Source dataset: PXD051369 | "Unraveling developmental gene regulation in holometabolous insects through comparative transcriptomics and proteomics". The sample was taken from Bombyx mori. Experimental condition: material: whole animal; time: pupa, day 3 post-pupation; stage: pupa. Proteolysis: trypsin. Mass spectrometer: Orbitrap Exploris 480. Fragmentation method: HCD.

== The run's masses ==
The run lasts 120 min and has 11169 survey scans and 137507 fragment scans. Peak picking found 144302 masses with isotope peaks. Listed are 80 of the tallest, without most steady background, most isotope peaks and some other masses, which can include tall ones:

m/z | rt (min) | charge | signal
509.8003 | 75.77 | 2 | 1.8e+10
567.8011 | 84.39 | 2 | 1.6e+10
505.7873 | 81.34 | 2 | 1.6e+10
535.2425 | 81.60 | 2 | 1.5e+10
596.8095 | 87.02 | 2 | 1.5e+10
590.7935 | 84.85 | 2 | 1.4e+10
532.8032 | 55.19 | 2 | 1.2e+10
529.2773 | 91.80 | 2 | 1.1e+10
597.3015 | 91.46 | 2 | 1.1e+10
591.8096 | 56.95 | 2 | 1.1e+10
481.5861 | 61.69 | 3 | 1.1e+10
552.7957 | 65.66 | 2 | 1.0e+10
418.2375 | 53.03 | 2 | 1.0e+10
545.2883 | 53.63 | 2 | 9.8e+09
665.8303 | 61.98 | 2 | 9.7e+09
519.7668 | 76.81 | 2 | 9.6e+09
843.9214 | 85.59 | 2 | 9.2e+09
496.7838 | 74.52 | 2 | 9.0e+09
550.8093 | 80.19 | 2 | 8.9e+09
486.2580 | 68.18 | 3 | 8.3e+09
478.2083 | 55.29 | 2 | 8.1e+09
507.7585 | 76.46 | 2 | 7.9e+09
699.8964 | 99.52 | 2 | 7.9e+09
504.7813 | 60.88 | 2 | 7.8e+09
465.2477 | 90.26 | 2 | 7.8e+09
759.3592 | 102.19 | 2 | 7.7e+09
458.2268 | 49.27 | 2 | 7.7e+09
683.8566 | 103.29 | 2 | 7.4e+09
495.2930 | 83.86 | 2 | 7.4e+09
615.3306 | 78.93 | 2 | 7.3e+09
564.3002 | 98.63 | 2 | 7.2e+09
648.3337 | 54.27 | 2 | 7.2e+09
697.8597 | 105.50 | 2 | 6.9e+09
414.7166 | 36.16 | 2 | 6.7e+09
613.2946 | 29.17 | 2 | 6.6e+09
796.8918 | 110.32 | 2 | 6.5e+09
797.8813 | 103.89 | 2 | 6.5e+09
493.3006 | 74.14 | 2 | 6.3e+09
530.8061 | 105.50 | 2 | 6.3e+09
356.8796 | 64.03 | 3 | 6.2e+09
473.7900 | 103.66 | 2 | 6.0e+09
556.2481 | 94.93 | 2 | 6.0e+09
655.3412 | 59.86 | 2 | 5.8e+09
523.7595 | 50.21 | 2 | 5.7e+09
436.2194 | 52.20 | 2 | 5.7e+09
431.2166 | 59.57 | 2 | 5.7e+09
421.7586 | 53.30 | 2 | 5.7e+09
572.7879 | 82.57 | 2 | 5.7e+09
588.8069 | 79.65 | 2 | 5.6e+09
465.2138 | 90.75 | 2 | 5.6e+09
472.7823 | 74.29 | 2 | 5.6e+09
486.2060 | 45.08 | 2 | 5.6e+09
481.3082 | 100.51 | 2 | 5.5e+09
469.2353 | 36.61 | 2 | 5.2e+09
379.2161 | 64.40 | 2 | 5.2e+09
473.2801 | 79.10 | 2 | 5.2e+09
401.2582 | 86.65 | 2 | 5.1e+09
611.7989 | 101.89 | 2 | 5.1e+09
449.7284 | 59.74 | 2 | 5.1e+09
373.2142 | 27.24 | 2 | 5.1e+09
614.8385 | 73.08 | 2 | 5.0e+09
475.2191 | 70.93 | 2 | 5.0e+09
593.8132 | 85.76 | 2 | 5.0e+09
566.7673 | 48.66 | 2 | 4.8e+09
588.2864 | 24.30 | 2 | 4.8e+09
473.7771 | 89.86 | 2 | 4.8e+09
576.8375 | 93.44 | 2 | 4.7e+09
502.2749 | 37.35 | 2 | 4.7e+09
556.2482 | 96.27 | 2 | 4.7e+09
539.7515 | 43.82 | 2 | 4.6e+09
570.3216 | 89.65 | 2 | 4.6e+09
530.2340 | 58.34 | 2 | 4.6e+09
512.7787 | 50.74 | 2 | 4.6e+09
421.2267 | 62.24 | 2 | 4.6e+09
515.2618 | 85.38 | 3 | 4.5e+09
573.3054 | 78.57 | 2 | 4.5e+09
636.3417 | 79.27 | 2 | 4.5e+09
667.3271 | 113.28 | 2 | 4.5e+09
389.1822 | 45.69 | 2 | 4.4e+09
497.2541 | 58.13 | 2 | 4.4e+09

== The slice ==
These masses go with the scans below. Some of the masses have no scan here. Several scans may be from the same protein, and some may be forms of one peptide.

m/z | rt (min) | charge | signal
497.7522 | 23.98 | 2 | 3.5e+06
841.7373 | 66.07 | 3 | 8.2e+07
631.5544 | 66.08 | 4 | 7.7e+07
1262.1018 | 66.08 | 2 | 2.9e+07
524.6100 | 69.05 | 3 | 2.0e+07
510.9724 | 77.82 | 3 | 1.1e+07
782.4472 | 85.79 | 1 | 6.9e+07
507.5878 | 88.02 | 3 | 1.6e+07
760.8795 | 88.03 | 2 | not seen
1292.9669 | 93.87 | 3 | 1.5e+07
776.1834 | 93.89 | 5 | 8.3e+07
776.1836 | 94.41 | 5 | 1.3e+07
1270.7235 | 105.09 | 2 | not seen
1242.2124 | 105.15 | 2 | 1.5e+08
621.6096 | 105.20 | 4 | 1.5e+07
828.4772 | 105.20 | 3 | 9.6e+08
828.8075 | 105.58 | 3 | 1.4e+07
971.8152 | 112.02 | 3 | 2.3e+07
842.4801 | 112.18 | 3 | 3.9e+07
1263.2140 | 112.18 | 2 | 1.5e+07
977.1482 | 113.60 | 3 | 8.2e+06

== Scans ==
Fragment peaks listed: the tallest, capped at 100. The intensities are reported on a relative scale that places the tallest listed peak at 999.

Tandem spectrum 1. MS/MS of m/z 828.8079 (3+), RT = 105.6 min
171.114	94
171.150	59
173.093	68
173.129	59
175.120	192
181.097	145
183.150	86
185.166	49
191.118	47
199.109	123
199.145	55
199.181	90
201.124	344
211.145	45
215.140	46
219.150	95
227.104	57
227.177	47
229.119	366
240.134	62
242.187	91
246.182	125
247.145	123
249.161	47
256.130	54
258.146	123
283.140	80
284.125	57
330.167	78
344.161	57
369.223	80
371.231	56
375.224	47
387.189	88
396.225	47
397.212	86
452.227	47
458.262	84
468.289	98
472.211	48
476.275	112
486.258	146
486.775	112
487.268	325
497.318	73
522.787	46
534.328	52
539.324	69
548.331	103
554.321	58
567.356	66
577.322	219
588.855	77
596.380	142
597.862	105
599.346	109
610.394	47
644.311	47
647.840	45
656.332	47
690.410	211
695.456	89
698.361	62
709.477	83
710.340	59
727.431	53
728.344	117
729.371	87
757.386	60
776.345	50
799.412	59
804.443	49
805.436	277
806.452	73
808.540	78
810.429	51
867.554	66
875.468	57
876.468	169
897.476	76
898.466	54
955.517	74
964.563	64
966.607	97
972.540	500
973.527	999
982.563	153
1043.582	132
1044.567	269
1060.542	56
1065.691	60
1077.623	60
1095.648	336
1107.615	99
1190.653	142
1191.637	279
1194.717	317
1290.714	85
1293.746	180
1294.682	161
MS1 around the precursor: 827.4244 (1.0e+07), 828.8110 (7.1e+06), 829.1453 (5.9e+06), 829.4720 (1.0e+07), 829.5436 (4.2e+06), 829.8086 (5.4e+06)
Assigned peaks:
ion	m/z
y2 +VK	246.182
y3 +E	375.224
y4 +T	476.275
y5 +T	577.322
y6 +I	690.410
y7 +N(deam)	805.436
y8 +A	876.468
y9 +P	973.527
y9^2	487.268
y10 +A	1044.567
y10^2	522.787
y11 +F	1191.637
y12 +V	1290.714
b2 +VE	229.119
b3 +T	330.167
b4 +G	387.189
b5 +V	486.258
b6 +L	599.346
b7 +K	727.431
b10 +PGT	982.563
b11 +I	1095.648
b11^2	548.331
b12 +V	1194.717
b12^2	597.862
y4-H2O	458.262
y9-H2O	955.517
b10-H2O	964.563
b11-H2O	1077.623
b11-H2O^2	539.324
b12-H2O^2	588.855
a2	201.124
internal VV-CO	171.150
internal VV	199.145
internal TI	215.140
internal VF-CO	219.150
internal APA	240.134
internal LK	242.187
internal VF	247.145
internal PGT	256.130
internal TGV	258.146
internal PAN(deam)	284.125
internal TGVL	371.231
internal PAN(deam)I	397.212
internal PGTIVV	567.356
Candidate peptides:
- VETGVLKPGTIVVFAPAN(deam)ITTEVK, 98%

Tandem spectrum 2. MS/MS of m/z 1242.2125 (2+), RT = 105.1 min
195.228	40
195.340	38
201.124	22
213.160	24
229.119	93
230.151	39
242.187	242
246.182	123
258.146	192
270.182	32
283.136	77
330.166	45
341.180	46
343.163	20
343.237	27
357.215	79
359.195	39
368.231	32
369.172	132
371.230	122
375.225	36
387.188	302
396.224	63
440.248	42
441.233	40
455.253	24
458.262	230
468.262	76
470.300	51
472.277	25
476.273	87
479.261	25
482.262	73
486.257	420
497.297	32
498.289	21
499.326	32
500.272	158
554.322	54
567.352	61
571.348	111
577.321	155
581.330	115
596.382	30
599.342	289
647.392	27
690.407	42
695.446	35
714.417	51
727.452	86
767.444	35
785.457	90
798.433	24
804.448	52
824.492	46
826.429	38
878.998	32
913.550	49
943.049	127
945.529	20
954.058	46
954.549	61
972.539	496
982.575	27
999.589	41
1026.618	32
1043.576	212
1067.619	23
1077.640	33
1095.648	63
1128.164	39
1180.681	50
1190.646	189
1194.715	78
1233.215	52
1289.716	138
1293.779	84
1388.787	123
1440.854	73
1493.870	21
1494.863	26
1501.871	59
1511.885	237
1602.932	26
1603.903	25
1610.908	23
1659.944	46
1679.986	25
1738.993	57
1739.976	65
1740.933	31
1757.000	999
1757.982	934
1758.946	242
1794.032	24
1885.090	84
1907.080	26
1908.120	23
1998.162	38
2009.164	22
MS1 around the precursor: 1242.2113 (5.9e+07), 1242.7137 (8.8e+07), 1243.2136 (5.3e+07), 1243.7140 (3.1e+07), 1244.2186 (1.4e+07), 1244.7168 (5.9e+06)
Relative to scan 1, this peptide measures about 0.99 Da lighter. Recurring here: that scan's b6, b11, b12, y2, y3, y4, y5 and y6. Shifted by that mass: scan 1's y7 to 804.448, y9 to 972.539, y10 to 1043.576, y11 to 1190.646, y12 to 1289.716.
Assigned peaks:
ion	m/z
y2 +VK	246.182
y3 +E	375.225
y4 +T	476.273
y5 +T	577.321
y6 +I	690.407
y7 +N	804.448
y9 +PA	972.539
y10 +A	1043.576
y11 +F	1190.646
y12 +V	1289.716
y13 +V	1388.787
y14 +I	1501.871
y15 +T	1602.932
y16 +G	1659.944
y17 +P	1757.000
y17^2	878.998
y18 +K	1885.090
y18^2	943.049
y19 +L	1998.162
y19^2	999.589
y21^2 +GV	1077.640
y22^2 +T	1128.164
b2 +VE	229.119
b3 +T	330.166
b4 +G	387.188
b5 +V	486.257
b6 +L	599.342
b8 +KP	824.492
b11 +GTI	1095.648
b12 +V	1194.715
b13 +V	1293.779
b13^2	647.392
b14 +F	1440.854
b15 +A	1511.885
b17 +PA	1679.986
b18 +N	1794.032
b19^2 +I	954.058
y3-H2O	357.215
y4-H2O	458.262
y17-H2O	1738.993
y17-NH3	1739.976
b6-H2O	581.330
b15-H2O	1493.870
b15-NH3	1494.863
a2	201.124
a4	359.195
a6	571.348
precursor-H2O^2	1233.215
internal VL	213.160
internal LK	242.187
internal TGV	258.146
internal GVL	270.182
internal TGVL	371.230
internal PANI	396.224
internal PGTIVV	567.352
Candidate peptides:
- VETGVLKPGTIVVFAPANITTEVK, 99%

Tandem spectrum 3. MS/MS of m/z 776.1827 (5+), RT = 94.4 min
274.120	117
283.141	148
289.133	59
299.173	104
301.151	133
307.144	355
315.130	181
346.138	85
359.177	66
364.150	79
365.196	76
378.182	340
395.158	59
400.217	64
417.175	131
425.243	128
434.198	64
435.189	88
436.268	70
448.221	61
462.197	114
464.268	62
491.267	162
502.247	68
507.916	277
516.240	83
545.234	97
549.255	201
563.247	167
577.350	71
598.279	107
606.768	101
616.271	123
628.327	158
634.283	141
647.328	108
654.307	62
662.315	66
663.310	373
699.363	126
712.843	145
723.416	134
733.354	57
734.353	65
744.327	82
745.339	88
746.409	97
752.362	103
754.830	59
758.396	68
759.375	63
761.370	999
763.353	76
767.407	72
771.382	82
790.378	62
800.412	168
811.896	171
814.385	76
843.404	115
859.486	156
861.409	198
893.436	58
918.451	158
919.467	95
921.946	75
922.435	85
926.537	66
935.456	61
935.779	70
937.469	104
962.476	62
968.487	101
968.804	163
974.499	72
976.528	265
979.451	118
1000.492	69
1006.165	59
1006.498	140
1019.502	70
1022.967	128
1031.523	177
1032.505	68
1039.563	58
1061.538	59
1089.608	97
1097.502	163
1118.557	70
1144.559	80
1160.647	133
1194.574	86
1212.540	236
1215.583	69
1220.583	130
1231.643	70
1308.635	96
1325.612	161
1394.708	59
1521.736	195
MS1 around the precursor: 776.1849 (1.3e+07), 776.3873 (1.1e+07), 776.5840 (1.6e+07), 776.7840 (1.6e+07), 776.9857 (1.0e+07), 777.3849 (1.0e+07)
Assigned peaks:
ion	m/z
y2 +C(cam)K	307.144
y3 +A	378.182
y4 +I	491.267
y5 +H	628.327
y6 +A	699.363
y7 +T	800.412
y8 +H	937.469
y9 +C(cam)	1097.502
y9^2	549.255
y10 +D	1212.540
y10^2	606.768
y11 +L	1325.612
y11^2	663.310
y12^2 +V	712.843
y13 +P	1521.736
y13^2	761.370
y13^3	507.916
y14^2 +T	811.896
y15^2 +Y	893.436
y16^2 +G	921.946
y17^2 +N(deam)	979.451
y18^2 +S	1022.967
y22^2	1220.583
y25^3 +LNH	935.456
y27^3 +IV	1006.165
b4	315.130
b5 +F	462.197
b6 +T	563.247
b7 +A	634.283
b9 +QV	861.409
b10 +I	974.499
y2-H2O	289.133
y8-H2O	919.467
y11-H2O^2	654.307
y13-H2O^2	752.362
b6-H2O	545.234
b7-H2O	616.271
b8-H2O	744.327
b9-H2O	843.404
internal PGQ	283.141
internal AQV	299.173
internal TAQ	301.151
internal DFT-H2O	346.138
internal DFT	364.150
internal LNH	365.196
internal PVLD	425.243
internal ADFT	435.189
internal FTAQ	448.221
y27^3 isotope	1006.498
Candidate peptides:
- GAADFTAQVIVLNHPGQISN(deam)GYTPVLDC(cam)HTAHIAC(cam)K, 95%

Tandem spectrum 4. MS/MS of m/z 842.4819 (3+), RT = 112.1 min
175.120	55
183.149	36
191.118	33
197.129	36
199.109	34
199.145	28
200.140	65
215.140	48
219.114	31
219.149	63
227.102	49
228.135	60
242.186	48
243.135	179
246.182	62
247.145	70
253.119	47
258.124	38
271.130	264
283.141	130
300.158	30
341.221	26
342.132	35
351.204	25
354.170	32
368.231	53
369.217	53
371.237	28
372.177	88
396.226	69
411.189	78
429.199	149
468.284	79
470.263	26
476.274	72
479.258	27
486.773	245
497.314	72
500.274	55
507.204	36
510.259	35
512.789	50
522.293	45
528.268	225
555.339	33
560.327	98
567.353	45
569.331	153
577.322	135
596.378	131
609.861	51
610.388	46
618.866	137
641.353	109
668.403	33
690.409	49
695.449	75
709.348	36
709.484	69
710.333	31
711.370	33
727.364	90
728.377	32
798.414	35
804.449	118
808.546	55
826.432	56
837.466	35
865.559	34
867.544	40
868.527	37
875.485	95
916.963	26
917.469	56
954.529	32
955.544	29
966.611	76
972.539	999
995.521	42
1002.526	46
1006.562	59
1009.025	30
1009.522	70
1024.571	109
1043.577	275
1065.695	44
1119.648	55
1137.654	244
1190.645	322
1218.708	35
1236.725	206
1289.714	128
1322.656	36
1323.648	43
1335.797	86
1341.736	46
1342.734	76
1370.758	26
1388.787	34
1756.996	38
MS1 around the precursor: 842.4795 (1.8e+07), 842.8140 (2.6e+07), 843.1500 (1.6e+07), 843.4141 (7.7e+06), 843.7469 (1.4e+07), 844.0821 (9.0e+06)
Compared with scan 2, the neutral mass is about 42.01 Da heavier. Recurring here: that scan's y6, y7, y9, y10, y11, y12, y13 and y17. Moved by the same mass: that scan's b2 to 271.130, b3 to 372.177, b4 to 429.199, b5 to 528.268, b6 to 641.353.
Assigned peaks:
ion	m/z
y2 +VK	246.182
y4 +TE	476.274
y5 +T	577.322
y6 +I	690.409
y7 +N	804.449
y8 +A	875.485
y9 +P	972.539
y9^2	486.773
y10 +A	1043.577
y10^2	522.293
y11 +F	1190.645
y12 +V	1289.714
y13 +V	1388.787
y17	1756.996
b2 +(ac)-VE	271.130
b3 +T	372.177
b4 +G	429.199
b5 +V	528.268
b6 +L	641.353
b10	1024.571
b10^2	512.789
b11 +I	1137.654
b11^2	569.331
b12 +V	1236.725
b12^2	618.866
b13 +V	1335.797
b13^2	668.403
y9-H2O	954.529
b2-H2O	253.119
b3-H2O	354.170
b4-H2O	411.189
b5-H2O	510.259
b10-H2O	1006.562
b11-H2O	1119.648
b11-H2O^2	560.327
b12-H2O	1218.708
b12-H2O^2	609.861
a2	243.135
a5	500.274
internal FA-CO	191.118
internal TI-H2O	197.129
internal VV	199.145
internal NI-CO	200.140
internal TI	215.140
internal FA	219.114
internal VF-CO	219.149
internal NI	228.135
internal LK	242.186
internal VF	247.145
internal PAN	283.141
internal PGTI	369.217
internal PANI	396.226
internal PGTIV	468.284
internal PGTIVV	567.353
Candidate peptides:
- (ac)-VETGVLKPGTIVVFAPANITTEVK, 85%

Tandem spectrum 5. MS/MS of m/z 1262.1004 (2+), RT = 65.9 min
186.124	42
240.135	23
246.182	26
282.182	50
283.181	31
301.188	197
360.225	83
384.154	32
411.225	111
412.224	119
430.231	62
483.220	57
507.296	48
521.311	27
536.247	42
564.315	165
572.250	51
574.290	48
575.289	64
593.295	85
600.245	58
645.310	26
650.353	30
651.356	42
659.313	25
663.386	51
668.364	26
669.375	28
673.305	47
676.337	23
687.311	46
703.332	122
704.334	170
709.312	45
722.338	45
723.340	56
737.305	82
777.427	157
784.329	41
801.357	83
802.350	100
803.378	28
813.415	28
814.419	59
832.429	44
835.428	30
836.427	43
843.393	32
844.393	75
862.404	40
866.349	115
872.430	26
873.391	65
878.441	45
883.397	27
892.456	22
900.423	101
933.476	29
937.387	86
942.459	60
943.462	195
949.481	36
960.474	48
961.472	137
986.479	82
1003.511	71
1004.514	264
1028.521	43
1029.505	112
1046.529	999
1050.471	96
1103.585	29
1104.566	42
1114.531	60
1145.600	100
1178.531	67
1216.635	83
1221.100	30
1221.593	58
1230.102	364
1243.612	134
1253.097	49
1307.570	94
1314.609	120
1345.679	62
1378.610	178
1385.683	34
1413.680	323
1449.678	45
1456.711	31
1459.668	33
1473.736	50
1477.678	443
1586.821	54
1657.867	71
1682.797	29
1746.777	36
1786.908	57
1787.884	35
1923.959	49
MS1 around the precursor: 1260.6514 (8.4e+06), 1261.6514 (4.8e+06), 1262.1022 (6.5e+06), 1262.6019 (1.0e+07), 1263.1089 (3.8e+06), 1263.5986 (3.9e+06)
Assigned peaks:
ion	m/z
y2 +VK	246.182
y3 +N	360.225
y4 +F	507.296
y5 +G	564.315
y6 +V	663.386
y7 +N	777.427
y8 +D	892.456
y9 +G	949.481
y10 +P	1046.529
y11 +V	1145.600
y12 +A	1216.635
y13 +E	1345.679
y14 +Q	1473.736
y15 +L	1586.821
y16 +A	1657.867
y17 +E	1786.908
y18 +H	1923.959
b5	600.245
b6 +H	737.305
b7 +E	866.349
b8 +A	937.387
b9 +L	1050.471
b10 +Q	1178.531
b11 +E	1307.570
b12 +A	1378.610
b13 +V	1477.678
b16 +PGD	1746.777
y10-H2O	1028.521
y10-NH3	1029.505
y14-NH3	1456.711
b5-CH4SO	536.247
b6-CH4SO	673.305
b7-CH4SO	802.350
b8-CH4SO	873.391
b10-CH4SO	1114.531
b12-CH4SO	1314.609
b13-CH4SO	1413.680
b13-H2O	1459.668
a5	572.250
a6	709.312
a13	1449.678
precursor-CH4SO^2	1230.102
precursor-H2O^2	1253.097
internal PGDN	384.154
internal PGDNV	483.220
Candidate peptides:
- SVEM(ox)HHEALQEAVPGDNVGFNVK, 99%

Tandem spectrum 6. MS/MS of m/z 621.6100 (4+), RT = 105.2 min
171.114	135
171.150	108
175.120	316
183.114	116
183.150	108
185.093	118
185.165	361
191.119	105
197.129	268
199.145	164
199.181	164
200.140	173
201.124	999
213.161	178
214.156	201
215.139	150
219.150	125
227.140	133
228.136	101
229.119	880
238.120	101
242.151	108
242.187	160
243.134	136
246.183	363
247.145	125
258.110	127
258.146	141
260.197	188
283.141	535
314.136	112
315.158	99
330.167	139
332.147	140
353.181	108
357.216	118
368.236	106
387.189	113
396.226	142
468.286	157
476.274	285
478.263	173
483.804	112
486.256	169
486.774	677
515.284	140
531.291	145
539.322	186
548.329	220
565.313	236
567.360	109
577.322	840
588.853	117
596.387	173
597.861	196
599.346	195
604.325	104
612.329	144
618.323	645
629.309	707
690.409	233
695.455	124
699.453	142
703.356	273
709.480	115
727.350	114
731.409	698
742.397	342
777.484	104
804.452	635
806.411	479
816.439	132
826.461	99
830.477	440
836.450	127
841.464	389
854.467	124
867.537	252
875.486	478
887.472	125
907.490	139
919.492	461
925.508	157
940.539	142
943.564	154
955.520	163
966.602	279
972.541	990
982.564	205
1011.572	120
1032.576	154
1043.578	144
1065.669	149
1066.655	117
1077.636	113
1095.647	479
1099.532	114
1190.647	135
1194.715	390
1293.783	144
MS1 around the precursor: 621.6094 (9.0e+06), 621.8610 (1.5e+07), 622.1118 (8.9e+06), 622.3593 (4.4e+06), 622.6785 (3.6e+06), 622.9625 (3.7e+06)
The same neutral mass as scan 2, in a different charge state and at about the same time. The peaks in common include scan 2's y4, y5, y6, y7, y9, y10, y11 and y21^2.
Assigned peaks:
ion	m/z
y2 +VK	246.183
y4 +TE	476.274
y5 +T	577.322
y6 +I	690.409
y7 +N	804.452
y8 +A	875.486
y9 +P	972.541
y9^2	486.774
y10 +A	1043.578
y11 +F	1190.647
y16^2	830.477
y21^2	1077.636
b2 +VE	229.119
b3 +T	330.167
b4 +G	387.189
b5 +V	486.256
b6 +L	599.346
b10	982.564
b11 +I	1095.647
b11^2	548.329
b12 +V	1194.715
b12^2	597.861
b13 +V	1293.783
y3-H2O	357.216
y9-NH3	955.520
y9-NH3^2	478.263
b11-H2O^2	539.322
b12-H2O^2	588.853
a2	201.124
internal VV-CO	171.150
internal VL-CO	185.165
internal TI-H2O	197.129
internal VV	199.145
internal NI-CO	200.140
internal VL	213.161
internal TI	215.139
internal VF-CO	219.150
internal NI	228.136
internal LK	242.187
internal VF	247.145
internal TGV	258.146
internal PAN	283.141
internal TTE-H2O	314.136
internal TTE	332.147
internal PANI	396.226
internal PGTIV	468.286
Candidate peptides:
- VETGVLKPGTIVVFAPANITTEVK, 99%

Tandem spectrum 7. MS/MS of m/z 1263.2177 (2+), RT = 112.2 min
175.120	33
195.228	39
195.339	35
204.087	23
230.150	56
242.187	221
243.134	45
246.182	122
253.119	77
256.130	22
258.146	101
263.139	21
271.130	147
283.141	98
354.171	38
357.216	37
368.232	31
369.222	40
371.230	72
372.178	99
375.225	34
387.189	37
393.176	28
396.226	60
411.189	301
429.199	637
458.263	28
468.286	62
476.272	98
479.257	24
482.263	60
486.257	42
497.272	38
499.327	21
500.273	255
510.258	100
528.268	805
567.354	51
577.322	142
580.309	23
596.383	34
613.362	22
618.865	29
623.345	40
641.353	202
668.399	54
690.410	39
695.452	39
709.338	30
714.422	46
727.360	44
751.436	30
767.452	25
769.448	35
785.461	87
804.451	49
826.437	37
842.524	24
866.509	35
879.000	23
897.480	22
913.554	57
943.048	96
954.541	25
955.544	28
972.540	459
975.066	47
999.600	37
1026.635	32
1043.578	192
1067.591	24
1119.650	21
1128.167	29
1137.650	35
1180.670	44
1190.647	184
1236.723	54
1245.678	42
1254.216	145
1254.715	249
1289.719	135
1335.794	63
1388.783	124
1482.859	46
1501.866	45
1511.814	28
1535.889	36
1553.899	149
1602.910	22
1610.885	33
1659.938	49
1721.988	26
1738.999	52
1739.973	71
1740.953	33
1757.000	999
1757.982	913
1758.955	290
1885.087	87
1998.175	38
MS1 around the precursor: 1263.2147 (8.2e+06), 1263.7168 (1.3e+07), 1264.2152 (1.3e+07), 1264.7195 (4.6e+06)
Same neutral mass as scan 4, at another charge and at about the same time. Shared peaks include scan 4's y6, y7, y9, y10, y11, y12, y13 and y17.
Assigned peaks:
ion	m/z
y2 +VK	246.182
y3 +E	375.225
y4 +T	476.272
y5 +T	577.322
y6 +I	690.410
y7 +N	804.451
y9 +PA	972.540
y10 +A	1043.578
y11 +F	1190.647
y12 +V	1289.719
y13 +V	1388.783
y14 +I	1501.866
y14^2	751.436
y15 +T	1602.910
y16 +G	1659.938
y17 +P	1757.000
y17^2	879.000
y18 +K	1885.087
y18^2	943.048
y19 +L	1998.175
y22^2 +TGV	1128.167
b2 +(ac)-VE	271.130
b3 +T	372.178
b4 +G	429.199
b5 +V	528.268
b6 +L	641.353
b7 +K	769.448
b8 +P	866.509
b11 +GTI	1137.650
b12 +V	1236.723
b12^2	618.865
b13 +V	1335.794
b13^2	668.399
b14 +F	1482.859
b15 +A	1553.899
b17 +PA	1721.988
b19^2 +NI	975.066
y3-H2O	357.216
y4-H2O	458.263
y17-NH3	1739.973
b2-H2O	253.119
b3-H2O	354.171
b4-H2O	411.189
b5-H2O	510.258
b6-H2O	623.345
b11-H2O	1119.650
b15-H2O	1535.889
b21-NH3^2	1067.591
a2	243.134
a5	500.273
a6	613.362
precursor-H2O^2	1254.216
precursor-NH3^2	1254.715
internal LK	242.187
internal PGT	256.130
internal TGV	258.146
internal PAN	283.141
internal TGVL	371.230
internal ETGV	387.189
internal PANI	396.226
internal PGTIV	468.286
internal PANIT	497.272
internal PGTIVV	567.354
Candidate peptides:
- (ac)-VETGVLKPGTIVVFAPANITTEVK, 85%

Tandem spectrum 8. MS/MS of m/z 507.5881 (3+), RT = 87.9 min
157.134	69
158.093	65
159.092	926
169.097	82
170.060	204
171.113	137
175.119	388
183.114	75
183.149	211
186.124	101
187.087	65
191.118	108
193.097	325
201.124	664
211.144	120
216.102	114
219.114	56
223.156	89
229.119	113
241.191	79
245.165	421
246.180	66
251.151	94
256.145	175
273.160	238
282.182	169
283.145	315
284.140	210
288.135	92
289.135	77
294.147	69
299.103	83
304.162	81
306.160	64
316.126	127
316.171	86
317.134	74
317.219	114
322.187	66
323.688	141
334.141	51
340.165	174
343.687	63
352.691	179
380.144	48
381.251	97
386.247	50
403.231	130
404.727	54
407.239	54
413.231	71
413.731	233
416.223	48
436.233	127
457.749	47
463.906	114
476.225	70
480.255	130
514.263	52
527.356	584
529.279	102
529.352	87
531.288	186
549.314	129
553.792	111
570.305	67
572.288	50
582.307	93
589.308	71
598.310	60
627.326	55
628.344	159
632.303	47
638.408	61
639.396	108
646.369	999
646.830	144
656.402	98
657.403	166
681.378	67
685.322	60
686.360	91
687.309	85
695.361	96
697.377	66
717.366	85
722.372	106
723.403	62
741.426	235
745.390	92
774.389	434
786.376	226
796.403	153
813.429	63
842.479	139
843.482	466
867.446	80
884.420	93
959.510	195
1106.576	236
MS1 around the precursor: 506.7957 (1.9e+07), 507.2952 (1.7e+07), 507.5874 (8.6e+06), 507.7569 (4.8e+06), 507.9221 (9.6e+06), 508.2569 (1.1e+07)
Assigned peaks:
ion	m/z
y1 +R	175.119
y2 +E	304.162
y3 +V	403.231
y4 +Q	531.288
y5 +W	717.366
y6 +G	774.389
y7 +K(cam)	959.510
y7^2	480.255
y8 +F	1106.576
y8^2	553.792
y9^2 +W	646.830
y10^2 +P	695.361
y10^3	463.906
y1-NH3	158.093
y4-NH3	514.263
y10-H2O^2	686.360
b6-H2O	786.376
immonium W	159.092
Candidate peptides:
- MPWFK(cam)GWQVER, 90%

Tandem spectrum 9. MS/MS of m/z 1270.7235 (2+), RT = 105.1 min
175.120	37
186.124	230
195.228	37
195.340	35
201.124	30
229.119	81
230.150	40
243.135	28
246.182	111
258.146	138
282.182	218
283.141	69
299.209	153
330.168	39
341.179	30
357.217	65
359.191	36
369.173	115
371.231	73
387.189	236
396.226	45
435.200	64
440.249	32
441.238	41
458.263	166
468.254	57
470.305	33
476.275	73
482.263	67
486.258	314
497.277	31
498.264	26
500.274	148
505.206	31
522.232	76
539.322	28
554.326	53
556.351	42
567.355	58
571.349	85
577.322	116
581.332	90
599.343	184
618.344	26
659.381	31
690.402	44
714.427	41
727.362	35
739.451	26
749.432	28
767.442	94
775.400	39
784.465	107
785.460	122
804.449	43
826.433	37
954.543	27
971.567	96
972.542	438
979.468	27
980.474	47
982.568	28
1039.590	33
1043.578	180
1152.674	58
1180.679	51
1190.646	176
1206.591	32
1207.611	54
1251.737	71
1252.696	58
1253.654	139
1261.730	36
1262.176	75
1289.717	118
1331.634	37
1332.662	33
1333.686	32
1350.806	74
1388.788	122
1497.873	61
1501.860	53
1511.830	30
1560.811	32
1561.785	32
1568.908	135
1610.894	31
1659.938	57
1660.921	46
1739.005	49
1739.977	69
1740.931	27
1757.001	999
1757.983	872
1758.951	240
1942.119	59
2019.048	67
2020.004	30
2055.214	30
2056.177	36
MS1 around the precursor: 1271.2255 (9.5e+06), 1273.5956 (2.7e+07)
Relative to scan 6, this peptide measures about 57.02 Da heavier. Recurring here: scan 6's y2, y4, y5, y6, y7, y9, y10 and y11. Shifted by that mass: that scan's b10 to 1039.590, b11 to 1152.674, b12 to 1251.737, b13 to 1350.806.
Assigned peaks:
ion	m/z
y2 +VK	246.182
y4 +TE	476.275
y5 +T	577.322
y6 +I	690.402
y7 +N	804.449
y9 +PA	972.542
y10 +A	1043.578
y11 +F	1190.646
y12 +V	1289.717
y13 +V	1388.788
y14 +I	1501.860
y16 +GT	1659.938
y17 +P	1757.001
y18 +K(cam)	1942.119
y18^2	971.567
b2 +VE	229.119
b3 +T	330.168
b4 +G	387.189
b5 +V	486.258
b6 +L	599.343
b7 +K(cam)	784.465
b10 +PGT	1039.590
b11 +I	1152.674
b12 +V	1251.737
b13 +V	1350.806
b14 +F	1497.873
b15 +A	1568.908
b19^2	982.568
y3-H2O	357.217
y4-H2O	458.263
y17-NH3	1739.977
b6-H2O	581.332
a2	201.124
a4	359.191
a6	571.349
precursor-H2O^2	1261.730
internal TGV	258.146
internal PAN	283.141
internal LK(cam)	299.209
internal TGVL	371.231
internal PANI	396.226
internal PANIT	497.277
internal PGTIVV	567.355
Candidate peptides:
- VETGVLK(cam)PGTIVVFAPANITTEVK, 90%

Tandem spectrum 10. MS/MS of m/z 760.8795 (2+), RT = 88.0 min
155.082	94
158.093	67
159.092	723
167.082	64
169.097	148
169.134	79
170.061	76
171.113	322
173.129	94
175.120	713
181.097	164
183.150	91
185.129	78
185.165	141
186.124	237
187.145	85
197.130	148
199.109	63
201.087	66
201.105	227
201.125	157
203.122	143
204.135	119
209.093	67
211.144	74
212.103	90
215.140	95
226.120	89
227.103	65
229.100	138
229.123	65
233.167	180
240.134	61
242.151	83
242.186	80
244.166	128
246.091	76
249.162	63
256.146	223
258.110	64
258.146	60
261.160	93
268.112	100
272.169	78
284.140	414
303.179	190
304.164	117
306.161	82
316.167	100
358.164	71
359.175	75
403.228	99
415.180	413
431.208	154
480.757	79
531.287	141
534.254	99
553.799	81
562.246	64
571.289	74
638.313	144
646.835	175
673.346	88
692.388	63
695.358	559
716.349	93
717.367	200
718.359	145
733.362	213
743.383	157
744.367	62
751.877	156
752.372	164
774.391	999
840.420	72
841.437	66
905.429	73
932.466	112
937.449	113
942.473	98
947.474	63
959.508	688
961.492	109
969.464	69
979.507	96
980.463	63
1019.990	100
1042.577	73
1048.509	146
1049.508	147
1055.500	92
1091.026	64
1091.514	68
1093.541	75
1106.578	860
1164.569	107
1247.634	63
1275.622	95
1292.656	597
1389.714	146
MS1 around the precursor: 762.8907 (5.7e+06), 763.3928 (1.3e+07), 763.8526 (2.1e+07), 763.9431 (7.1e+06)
Same neutral mass as scan 8, at another charge and at about the same time. The peaks in common include that scan's y4, y5, y6, y7, y8, y8^2, y9^2 and y10^2.
Assigned peaks:
ion	m/z
y1 +R	175.120
y2 +E	304.164
y3 +V	403.228
y4 +Q	531.287
y5 +W	717.367
y6 +G	774.391
y7 +K(cam)	959.508
y8 +F	1106.578
y8^2	553.799
y9 +W	1292.656
y9^2	646.835
y10 +P	1389.714
y10^2	695.358
b2 +MP	229.100
b3 +W	415.180
b4 +F	562.246
y1-NH3	158.093
y7-NH3	942.473
y9-NH3	1275.622
y9-NH3^2	638.313
a2	201.105
a4	534.254
precursor-H2O^2	751.877
precursor-NH3^2	752.372
internal PW-CO	256.146
internal PW	284.140
internal PWF	431.208
internal PWFK(cam)G	673.346
immonium W	159.092
Candidate peptides:
- MPWFK(cam)GWQVER, 90%

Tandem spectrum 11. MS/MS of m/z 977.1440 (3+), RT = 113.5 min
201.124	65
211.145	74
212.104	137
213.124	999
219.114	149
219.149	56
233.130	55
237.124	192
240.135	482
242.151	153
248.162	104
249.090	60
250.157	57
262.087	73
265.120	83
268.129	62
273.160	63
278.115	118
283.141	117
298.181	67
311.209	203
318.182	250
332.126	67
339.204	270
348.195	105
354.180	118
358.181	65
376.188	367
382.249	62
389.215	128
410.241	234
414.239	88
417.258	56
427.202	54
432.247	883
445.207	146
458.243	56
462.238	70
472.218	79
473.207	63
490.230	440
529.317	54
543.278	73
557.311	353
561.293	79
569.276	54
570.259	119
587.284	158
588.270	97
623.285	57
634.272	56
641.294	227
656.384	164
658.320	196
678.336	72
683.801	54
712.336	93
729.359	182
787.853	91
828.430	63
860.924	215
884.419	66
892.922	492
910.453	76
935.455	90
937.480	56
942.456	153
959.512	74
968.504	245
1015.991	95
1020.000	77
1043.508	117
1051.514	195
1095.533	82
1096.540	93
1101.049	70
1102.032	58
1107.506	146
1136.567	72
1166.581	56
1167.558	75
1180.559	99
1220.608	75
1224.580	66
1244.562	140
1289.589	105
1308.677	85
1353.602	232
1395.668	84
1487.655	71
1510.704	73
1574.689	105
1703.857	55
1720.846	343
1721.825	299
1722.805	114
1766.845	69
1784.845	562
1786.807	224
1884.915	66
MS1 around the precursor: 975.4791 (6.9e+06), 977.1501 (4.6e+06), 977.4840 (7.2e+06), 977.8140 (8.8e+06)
Assigned peaks:
ion	m/z
y2 +TK	248.162
y4 +PS	432.247
y5 +E	561.293
y8 +NM(ox)L	935.455
y10 +GD	1107.506
y11 +H	1244.562
y13 +GW	1487.655
y14 +S	1574.689
y14^2	787.853
y16 +PI	1784.845
y16^2	892.922
y17^2 +V	942.456
y18^2 +F	1015.991
y19^2 +A	1051.514
y20^2 +V	1101.049
y21^2 +A	1136.567
y23^2 +PA	1220.608
b2 +(ac)-IG	213.124
b3 +Y	376.188
b4 +N	490.230
b5 +P	587.284
b6 +A	658.320
b7 +A	729.359
b8 +V	828.430
y4-H2O	414.239
y5-H2O	543.278
y10-CH4SO	1043.508
y11-CH4SO	1180.559
y14-CH4SO	1510.704
y16-CH4SO	1720.846
y16-CH4SO^2	860.924
y17-CH4SO^2	910.453
b3-H2O	358.181
b4-H2O	472.218
b4-NH3	473.207
b5-H2O	569.276
b5-NH3	570.259
b6-NH3	641.294
b7-NH3	712.336
a3	348.195
a4	462.238
internal IS	201.124
internal PI	211.145
internal NP	212.104
internal AF	219.114
internal PAA	240.135
internal AAV	242.151
internal NM(ox)	262.087
internal YN	278.115
internal NPA	283.141
internal VAF	318.182
internal PAAV	339.204
internal NPAA	354.180
internal PAAVA	410.241
internal PAAVAF	557.311
internal PISGWH	678.336
Candidate peptides:
- (ac)-IGYNPAAVAFVPISGWHGDNM(ox)LEPSTK, 80%

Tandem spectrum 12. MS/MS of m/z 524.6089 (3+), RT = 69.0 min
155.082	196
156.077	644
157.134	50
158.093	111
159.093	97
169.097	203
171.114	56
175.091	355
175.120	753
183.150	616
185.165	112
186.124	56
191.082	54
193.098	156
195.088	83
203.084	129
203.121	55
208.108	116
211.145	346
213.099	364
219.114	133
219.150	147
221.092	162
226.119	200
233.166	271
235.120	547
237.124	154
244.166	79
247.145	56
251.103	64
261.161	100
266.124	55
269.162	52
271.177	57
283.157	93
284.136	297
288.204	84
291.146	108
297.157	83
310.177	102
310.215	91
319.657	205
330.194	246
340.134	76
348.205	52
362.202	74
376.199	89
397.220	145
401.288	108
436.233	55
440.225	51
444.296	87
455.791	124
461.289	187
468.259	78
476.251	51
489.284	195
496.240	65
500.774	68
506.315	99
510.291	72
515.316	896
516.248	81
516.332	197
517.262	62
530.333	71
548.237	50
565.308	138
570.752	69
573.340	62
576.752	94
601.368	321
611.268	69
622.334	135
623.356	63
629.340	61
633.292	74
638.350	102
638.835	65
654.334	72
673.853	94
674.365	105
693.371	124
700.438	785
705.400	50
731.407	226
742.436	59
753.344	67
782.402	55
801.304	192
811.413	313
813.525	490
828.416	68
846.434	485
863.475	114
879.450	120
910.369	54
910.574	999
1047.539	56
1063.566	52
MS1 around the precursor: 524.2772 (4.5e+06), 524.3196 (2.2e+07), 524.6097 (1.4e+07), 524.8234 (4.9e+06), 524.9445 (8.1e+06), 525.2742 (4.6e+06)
Assigned peaks: no ion series assigned
Candidate peptides: unassigned
Part of the spectrum fits: HPIVAELLR, 2+, precursor 524.32. Ions: y1 175.120, b2 235.120, y2 288.204, b3 348.205, y3 401.288, y4 530.333, y5 601.368, y6 700.438, y7 813.525, y8 910.574

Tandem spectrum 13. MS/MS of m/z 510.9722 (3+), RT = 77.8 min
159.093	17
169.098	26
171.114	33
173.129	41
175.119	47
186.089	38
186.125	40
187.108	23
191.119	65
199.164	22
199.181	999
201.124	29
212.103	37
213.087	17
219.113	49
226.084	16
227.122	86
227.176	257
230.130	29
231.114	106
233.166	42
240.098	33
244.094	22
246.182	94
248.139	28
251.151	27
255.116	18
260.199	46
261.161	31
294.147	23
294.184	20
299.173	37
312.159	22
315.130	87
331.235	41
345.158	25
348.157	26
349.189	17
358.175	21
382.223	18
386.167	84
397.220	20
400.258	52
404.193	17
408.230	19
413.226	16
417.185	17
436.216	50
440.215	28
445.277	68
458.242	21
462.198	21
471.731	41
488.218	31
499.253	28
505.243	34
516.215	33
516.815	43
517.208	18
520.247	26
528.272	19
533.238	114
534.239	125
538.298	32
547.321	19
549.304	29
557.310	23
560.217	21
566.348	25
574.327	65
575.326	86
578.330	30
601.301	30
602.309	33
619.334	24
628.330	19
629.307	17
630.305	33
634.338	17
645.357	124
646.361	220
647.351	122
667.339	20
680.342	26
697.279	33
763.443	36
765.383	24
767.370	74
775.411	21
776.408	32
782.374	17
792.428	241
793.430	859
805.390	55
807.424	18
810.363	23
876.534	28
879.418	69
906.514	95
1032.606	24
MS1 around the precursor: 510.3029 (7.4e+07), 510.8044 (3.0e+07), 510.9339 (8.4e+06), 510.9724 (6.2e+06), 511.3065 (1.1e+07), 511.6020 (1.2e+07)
Assigned peaks:
ion	m/z
y2 +FK	294.184
y3 +N	408.230
y5 +AV	578.330
y6 +K(cam)	763.443
y6^2	382.223
y7 +I	876.534
y9 +GV	1032.606
y9^2	516.815
y10^2 +V	566.348
b2-H2O	212.103
b2-NH3	213.087
b3-NH3	312.159
b6-H2O	538.298
Candidate peptides:
- QTVAVGVIK(cam)AVNFK, 40%

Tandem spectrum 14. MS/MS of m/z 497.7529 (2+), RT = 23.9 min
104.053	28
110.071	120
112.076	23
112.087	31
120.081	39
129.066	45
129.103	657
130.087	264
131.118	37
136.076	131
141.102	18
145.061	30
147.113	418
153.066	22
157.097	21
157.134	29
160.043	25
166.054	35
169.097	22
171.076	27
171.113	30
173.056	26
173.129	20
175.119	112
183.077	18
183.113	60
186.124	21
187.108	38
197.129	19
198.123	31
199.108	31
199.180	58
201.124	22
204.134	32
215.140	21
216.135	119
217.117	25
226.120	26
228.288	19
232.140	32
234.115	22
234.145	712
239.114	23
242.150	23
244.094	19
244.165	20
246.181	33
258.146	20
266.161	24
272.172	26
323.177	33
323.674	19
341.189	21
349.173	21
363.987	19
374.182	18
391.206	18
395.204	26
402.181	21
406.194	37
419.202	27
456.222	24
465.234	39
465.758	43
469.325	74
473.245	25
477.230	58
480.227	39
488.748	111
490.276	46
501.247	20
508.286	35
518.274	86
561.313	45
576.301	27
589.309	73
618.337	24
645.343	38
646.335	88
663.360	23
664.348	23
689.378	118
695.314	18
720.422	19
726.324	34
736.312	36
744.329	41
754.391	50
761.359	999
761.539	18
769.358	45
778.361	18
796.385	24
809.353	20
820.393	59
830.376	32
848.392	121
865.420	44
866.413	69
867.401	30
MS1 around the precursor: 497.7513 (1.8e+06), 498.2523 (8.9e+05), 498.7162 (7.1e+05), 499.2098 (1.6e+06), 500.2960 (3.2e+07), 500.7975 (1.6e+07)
Assigned peaks:
ion	m/z
y1 +K	147.113
y2 +S	234.145
y3 +D	349.173
y4 +G	406.194
y5 +A	477.230
y6 +V	576.301
y8 +GY	796.385
b3 +(ac)-RGY	419.202
b4 +V	518.274
b5 +A	589.309
b6 +G	646.335
b7 +D	761.359
b8 +S	848.392
y1-H2O	129.103
y1-NH3	130.087
y2-H2O	216.135
y2-NH3	217.117
b3-NH3	402.181
b4-NH3	501.247
b7-NH3	744.329
b8-H2O	830.376
a3	391.206
a4	490.276
a5	561.313
a6	618.337
a8	820.393
precursor-H2O^2	488.748
internal AG	129.066
internal GD-CO	145.061
internal VA	171.113
internal GD	173.056
internal AGD	244.094
immonium R-NH3	112.087
immonium Y	136.076
Candidate peptides:
- (ac)-RGYVAGDSK, 85%

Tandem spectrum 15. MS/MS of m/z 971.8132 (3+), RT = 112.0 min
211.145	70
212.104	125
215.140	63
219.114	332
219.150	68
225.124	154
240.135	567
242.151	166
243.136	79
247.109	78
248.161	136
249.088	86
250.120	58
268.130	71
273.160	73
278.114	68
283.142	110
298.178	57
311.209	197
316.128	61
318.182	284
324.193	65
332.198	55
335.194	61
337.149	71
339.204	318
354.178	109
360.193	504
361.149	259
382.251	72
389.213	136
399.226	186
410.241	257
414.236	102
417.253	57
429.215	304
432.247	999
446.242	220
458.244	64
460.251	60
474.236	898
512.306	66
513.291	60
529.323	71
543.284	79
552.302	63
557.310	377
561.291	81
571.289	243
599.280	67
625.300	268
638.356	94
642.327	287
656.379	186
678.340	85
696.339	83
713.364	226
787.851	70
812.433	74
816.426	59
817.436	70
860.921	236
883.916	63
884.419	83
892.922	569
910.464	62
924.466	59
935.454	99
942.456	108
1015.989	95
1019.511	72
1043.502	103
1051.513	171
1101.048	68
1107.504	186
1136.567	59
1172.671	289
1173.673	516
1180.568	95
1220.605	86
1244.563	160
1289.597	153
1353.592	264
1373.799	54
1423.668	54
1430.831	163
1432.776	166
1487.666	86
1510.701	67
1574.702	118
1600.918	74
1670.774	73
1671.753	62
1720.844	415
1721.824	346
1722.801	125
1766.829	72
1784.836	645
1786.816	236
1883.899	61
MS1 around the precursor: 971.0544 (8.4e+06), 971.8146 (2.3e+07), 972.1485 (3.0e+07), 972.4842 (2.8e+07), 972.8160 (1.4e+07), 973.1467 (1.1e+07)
Assigned peaks:
ion	m/z
y2 +TK	248.161
y3 +S	335.194
y4 +P	432.247
y5 +E	561.291
y8 +NM(ox)L	935.454
y10 +GD	1107.504
y11 +H	1244.563
y13 +GW	1487.666
y14 +S	1574.702
y14^2	787.851
y16 +PI	1784.836
y16^2	892.922
y17 +V	1883.899
y17^2	942.456
y18^2 +F	1015.989
y19^2 +A	1051.513
y20^2 +V	1101.048
y21^2 +A	1136.567
y23^2 +PA	1220.605
b3 +(+26)-IGY	360.193
b4 +N	474.236
b5 +P	571.289
b6 +A	642.327
b7 +A	713.364
b8 +V	812.433
y4-H2O	414.236
y5-H2O	543.284
y10-CH4SO	1043.502
y11-CH4SO	1180.568
y13-CH4SO	1423.668
y14-CH4SO	1510.701
y16-CH4SO	1720.844
y16-H2O	1766.829
y16-CH4SO^2	860.921
y16-H2O^2	883.916
y19-CH4SO^2	1019.511
b6-NH3	625.300
b7-NH3	696.339
a3	332.198
a4	446.242
internal PI	211.145
internal NP	212.104
internal LE-CO	215.140
internal AF	219.114
internal LE-H2O	225.124
internal PAA	240.135
internal AAV	242.151
internal LE	243.136
internal YN-CO	250.120
internal YN	278.114
internal NPA	283.142
internal PIS	298.178
internal VAF	318.182
internal PAAV	339.204
internal NPAA	354.178
internal PAAVA	410.241
internal VAFV	417.253
internal PAAVAF	557.310
internal PISGWH	678.340
y16-H2O^2 isotope	884.419
Candidate peptides:
- (+26)-IGYNPAAVAFVPISGWHGDNM(ox)LEPSTK, 85%

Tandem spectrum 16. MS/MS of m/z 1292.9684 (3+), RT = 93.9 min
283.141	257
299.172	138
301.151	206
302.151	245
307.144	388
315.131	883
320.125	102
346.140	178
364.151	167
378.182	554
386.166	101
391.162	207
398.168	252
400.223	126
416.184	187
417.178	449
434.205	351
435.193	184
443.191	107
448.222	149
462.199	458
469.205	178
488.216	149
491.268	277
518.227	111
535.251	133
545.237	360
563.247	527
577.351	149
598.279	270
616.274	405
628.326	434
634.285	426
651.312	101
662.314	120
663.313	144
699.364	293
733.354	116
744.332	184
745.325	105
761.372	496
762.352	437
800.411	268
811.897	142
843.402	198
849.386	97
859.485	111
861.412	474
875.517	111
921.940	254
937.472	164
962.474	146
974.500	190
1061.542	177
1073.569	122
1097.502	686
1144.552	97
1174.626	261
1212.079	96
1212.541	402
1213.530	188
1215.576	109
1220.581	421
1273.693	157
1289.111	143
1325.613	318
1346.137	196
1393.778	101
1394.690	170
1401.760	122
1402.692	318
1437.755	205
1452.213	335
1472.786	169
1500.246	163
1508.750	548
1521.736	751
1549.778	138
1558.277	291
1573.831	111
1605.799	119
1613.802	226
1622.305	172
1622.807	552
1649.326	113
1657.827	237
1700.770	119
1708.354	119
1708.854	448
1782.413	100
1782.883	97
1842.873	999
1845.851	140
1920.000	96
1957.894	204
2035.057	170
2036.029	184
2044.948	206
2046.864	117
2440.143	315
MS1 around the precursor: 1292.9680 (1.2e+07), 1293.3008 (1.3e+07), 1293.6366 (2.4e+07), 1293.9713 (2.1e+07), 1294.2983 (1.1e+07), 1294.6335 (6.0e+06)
The same neutral mass as scan 3, at another charge. Shared peaks include scan 3's y10, y11, y11^2, y13, y13^2, y14^2, y16^2 and y22^2.
Assigned peaks:
ion	m/z
y2 +C(cam)K	307.144
y3 +A	378.182
y4 +I	491.268
y5 +H	628.326
y6 +A	699.364
y7 +T	800.411
y8 +H	937.472
y9 +C(cam)	1097.502
y10 +D	1212.541
y11 +L	1325.613
y11^2	663.313
y13 +PV	1521.736
y13^2	761.372
y14^2 +T	811.897
y16 +GY	1842.873
y16^2	921.940
y17 +N(deam)	1957.894
y18 +S	2044.948
y22	2440.143
y22^2	1220.581
y23^2 +H	1289.111
y24^2 +N	1346.137
y26^2 +VL	1452.213
y27^2 +I	1508.750
y28^2 +V	1558.277
y29^2 +Q	1622.305
y30^2 +A	1657.827
y31^2 +T	1708.354
b4	315.131
b5 +F	462.199
b6 +T	563.247
b7 +A	634.285
b8 +Q	762.352
b9 +V	861.412
b10 +I	974.500
b11 +V	1073.569
b14 +LNH	1437.755
b19	1920.000
b20 +N(deam)	2035.057
y22-NH3^2	1212.079
y27-NH3^2	1500.246
y28-NH3^2	1549.778
y29-NH3^2	1613.802
y30-NH3^2	1649.326
b6-H2O	545.237
b7-H2O	616.274
b8-H2O	744.332
b8-NH3	745.325
b9-H2O	843.402
b16-H2O	1573.831
a5	434.205
a6	535.251
internal PGQ	283.141
internal AQV	299.172
internal TAQ	301.151
internal DFT-H2O	346.140
internal DFT	364.151
internal TAQV	400.223
internal FTAQ	448.222
internal VLDC(cam)	488.216
y29^2 isotope	1622.807
y31^2 isotope	1708.854
Candidate peptides:
- GAADFTAQVIVLNHPGQISN(deam)GYTPVLDC(cam)HTAHIAC(cam)K, 99%

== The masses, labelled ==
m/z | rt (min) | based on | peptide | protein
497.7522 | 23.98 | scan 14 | (ac)-RGYVAGDSK | Elongation factor 1-alpha (P29520)
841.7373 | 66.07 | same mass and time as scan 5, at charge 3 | SVEM(ox)HHEALQEAVPGDNVGFNVK | Elongation factor 1-alpha (P29520)
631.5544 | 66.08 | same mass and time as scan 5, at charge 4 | SVEM(ox)HHEALQEAVPGDNVGFNVK | Elongation factor 1-alpha (P29520)
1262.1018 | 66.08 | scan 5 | SVEM(ox)HHEALQEAVPGDNVGFNVK | Elongation factor 1-alpha (P29520)
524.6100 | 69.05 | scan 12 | not assigned | -
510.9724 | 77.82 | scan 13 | QTVAVGVIK(cam)AVNFK (only a guess) | Elongation factor 1-alpha (P29520), if the peptide is right
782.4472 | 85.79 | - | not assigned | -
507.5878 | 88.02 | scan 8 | MPWFK(cam)GWQVER | Elongation factor 1-alpha (P29520)
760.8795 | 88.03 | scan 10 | MPWFK(cam)GWQVER | Elongation factor 1-alpha (P29520)
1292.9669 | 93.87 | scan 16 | GAADFTAQVIVLNHPGQISN(deam)GYTPVLDC(cam)HTAHIAC(cam)K | Elongation factor 1-alpha (P29520)
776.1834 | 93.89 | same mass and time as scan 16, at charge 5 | GAADFTAQVIVLNHPGQISN(deam)GYTPVLDC(cam)HTAHIAC(cam)K | Elongation factor 1-alpha (P29520)
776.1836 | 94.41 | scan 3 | GAADFTAQVIVLNHPGQISN(deam)GYTPVLDC(cam)HTAHIAC(cam)K | Elongation factor 1-alpha (P29520)
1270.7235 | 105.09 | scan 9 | VETGVLK(cam)PGTIVVFAPANITTEVK | Elongation factor 1-alpha (P29520)
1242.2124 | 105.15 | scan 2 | VETGVLKPGTIVVFAPANITTEVK | Elongation factor 1-alpha (P29520)
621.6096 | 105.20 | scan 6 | VETGVLKPGTIVVFAPANITTEVK | Elongation factor 1-alpha (P29520)
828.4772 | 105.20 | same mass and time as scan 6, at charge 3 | VETGVLKPGTIVVFAPANITTEVK | Elongation factor 1-alpha (P29520)
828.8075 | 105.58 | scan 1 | VETGVLKPGTIVVFAPAN(deam)ITTEVK | Elongation factor 1-alpha (P29520)
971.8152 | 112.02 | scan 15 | (+26)-IGYNPAAVAFVPISGWHGDNM(ox)LEPSTK | Elongation factor 1-alpha (P29520)
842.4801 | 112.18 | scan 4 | (ac)-VETGVLKPGTIVVFAPANITTEVK | Elongation factor 1-alpha (P29520)
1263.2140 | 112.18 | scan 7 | (ac)-VETGVLKPGTIVVFAPANITTEVK | Elongation factor 1-alpha (P29520)
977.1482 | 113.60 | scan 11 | (ac)-IGYNPAAVAFVPISGWHGDNM(ox)LEPSTK (uncertain) | Elongation factor 1-alpha (P29520), if the peptide is right

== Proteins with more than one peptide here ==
- Scans 1, 2, 3, 4, 5, 6, 7, 8, 9, 10, 14, 15 and 16: 6 peptides of Elongation factor 1-alpha (P29520). These scans cover residues 181-218, 267-313, 322-330 and 336-371 of its 463 residues. Scans 11 and 13 may belong here too.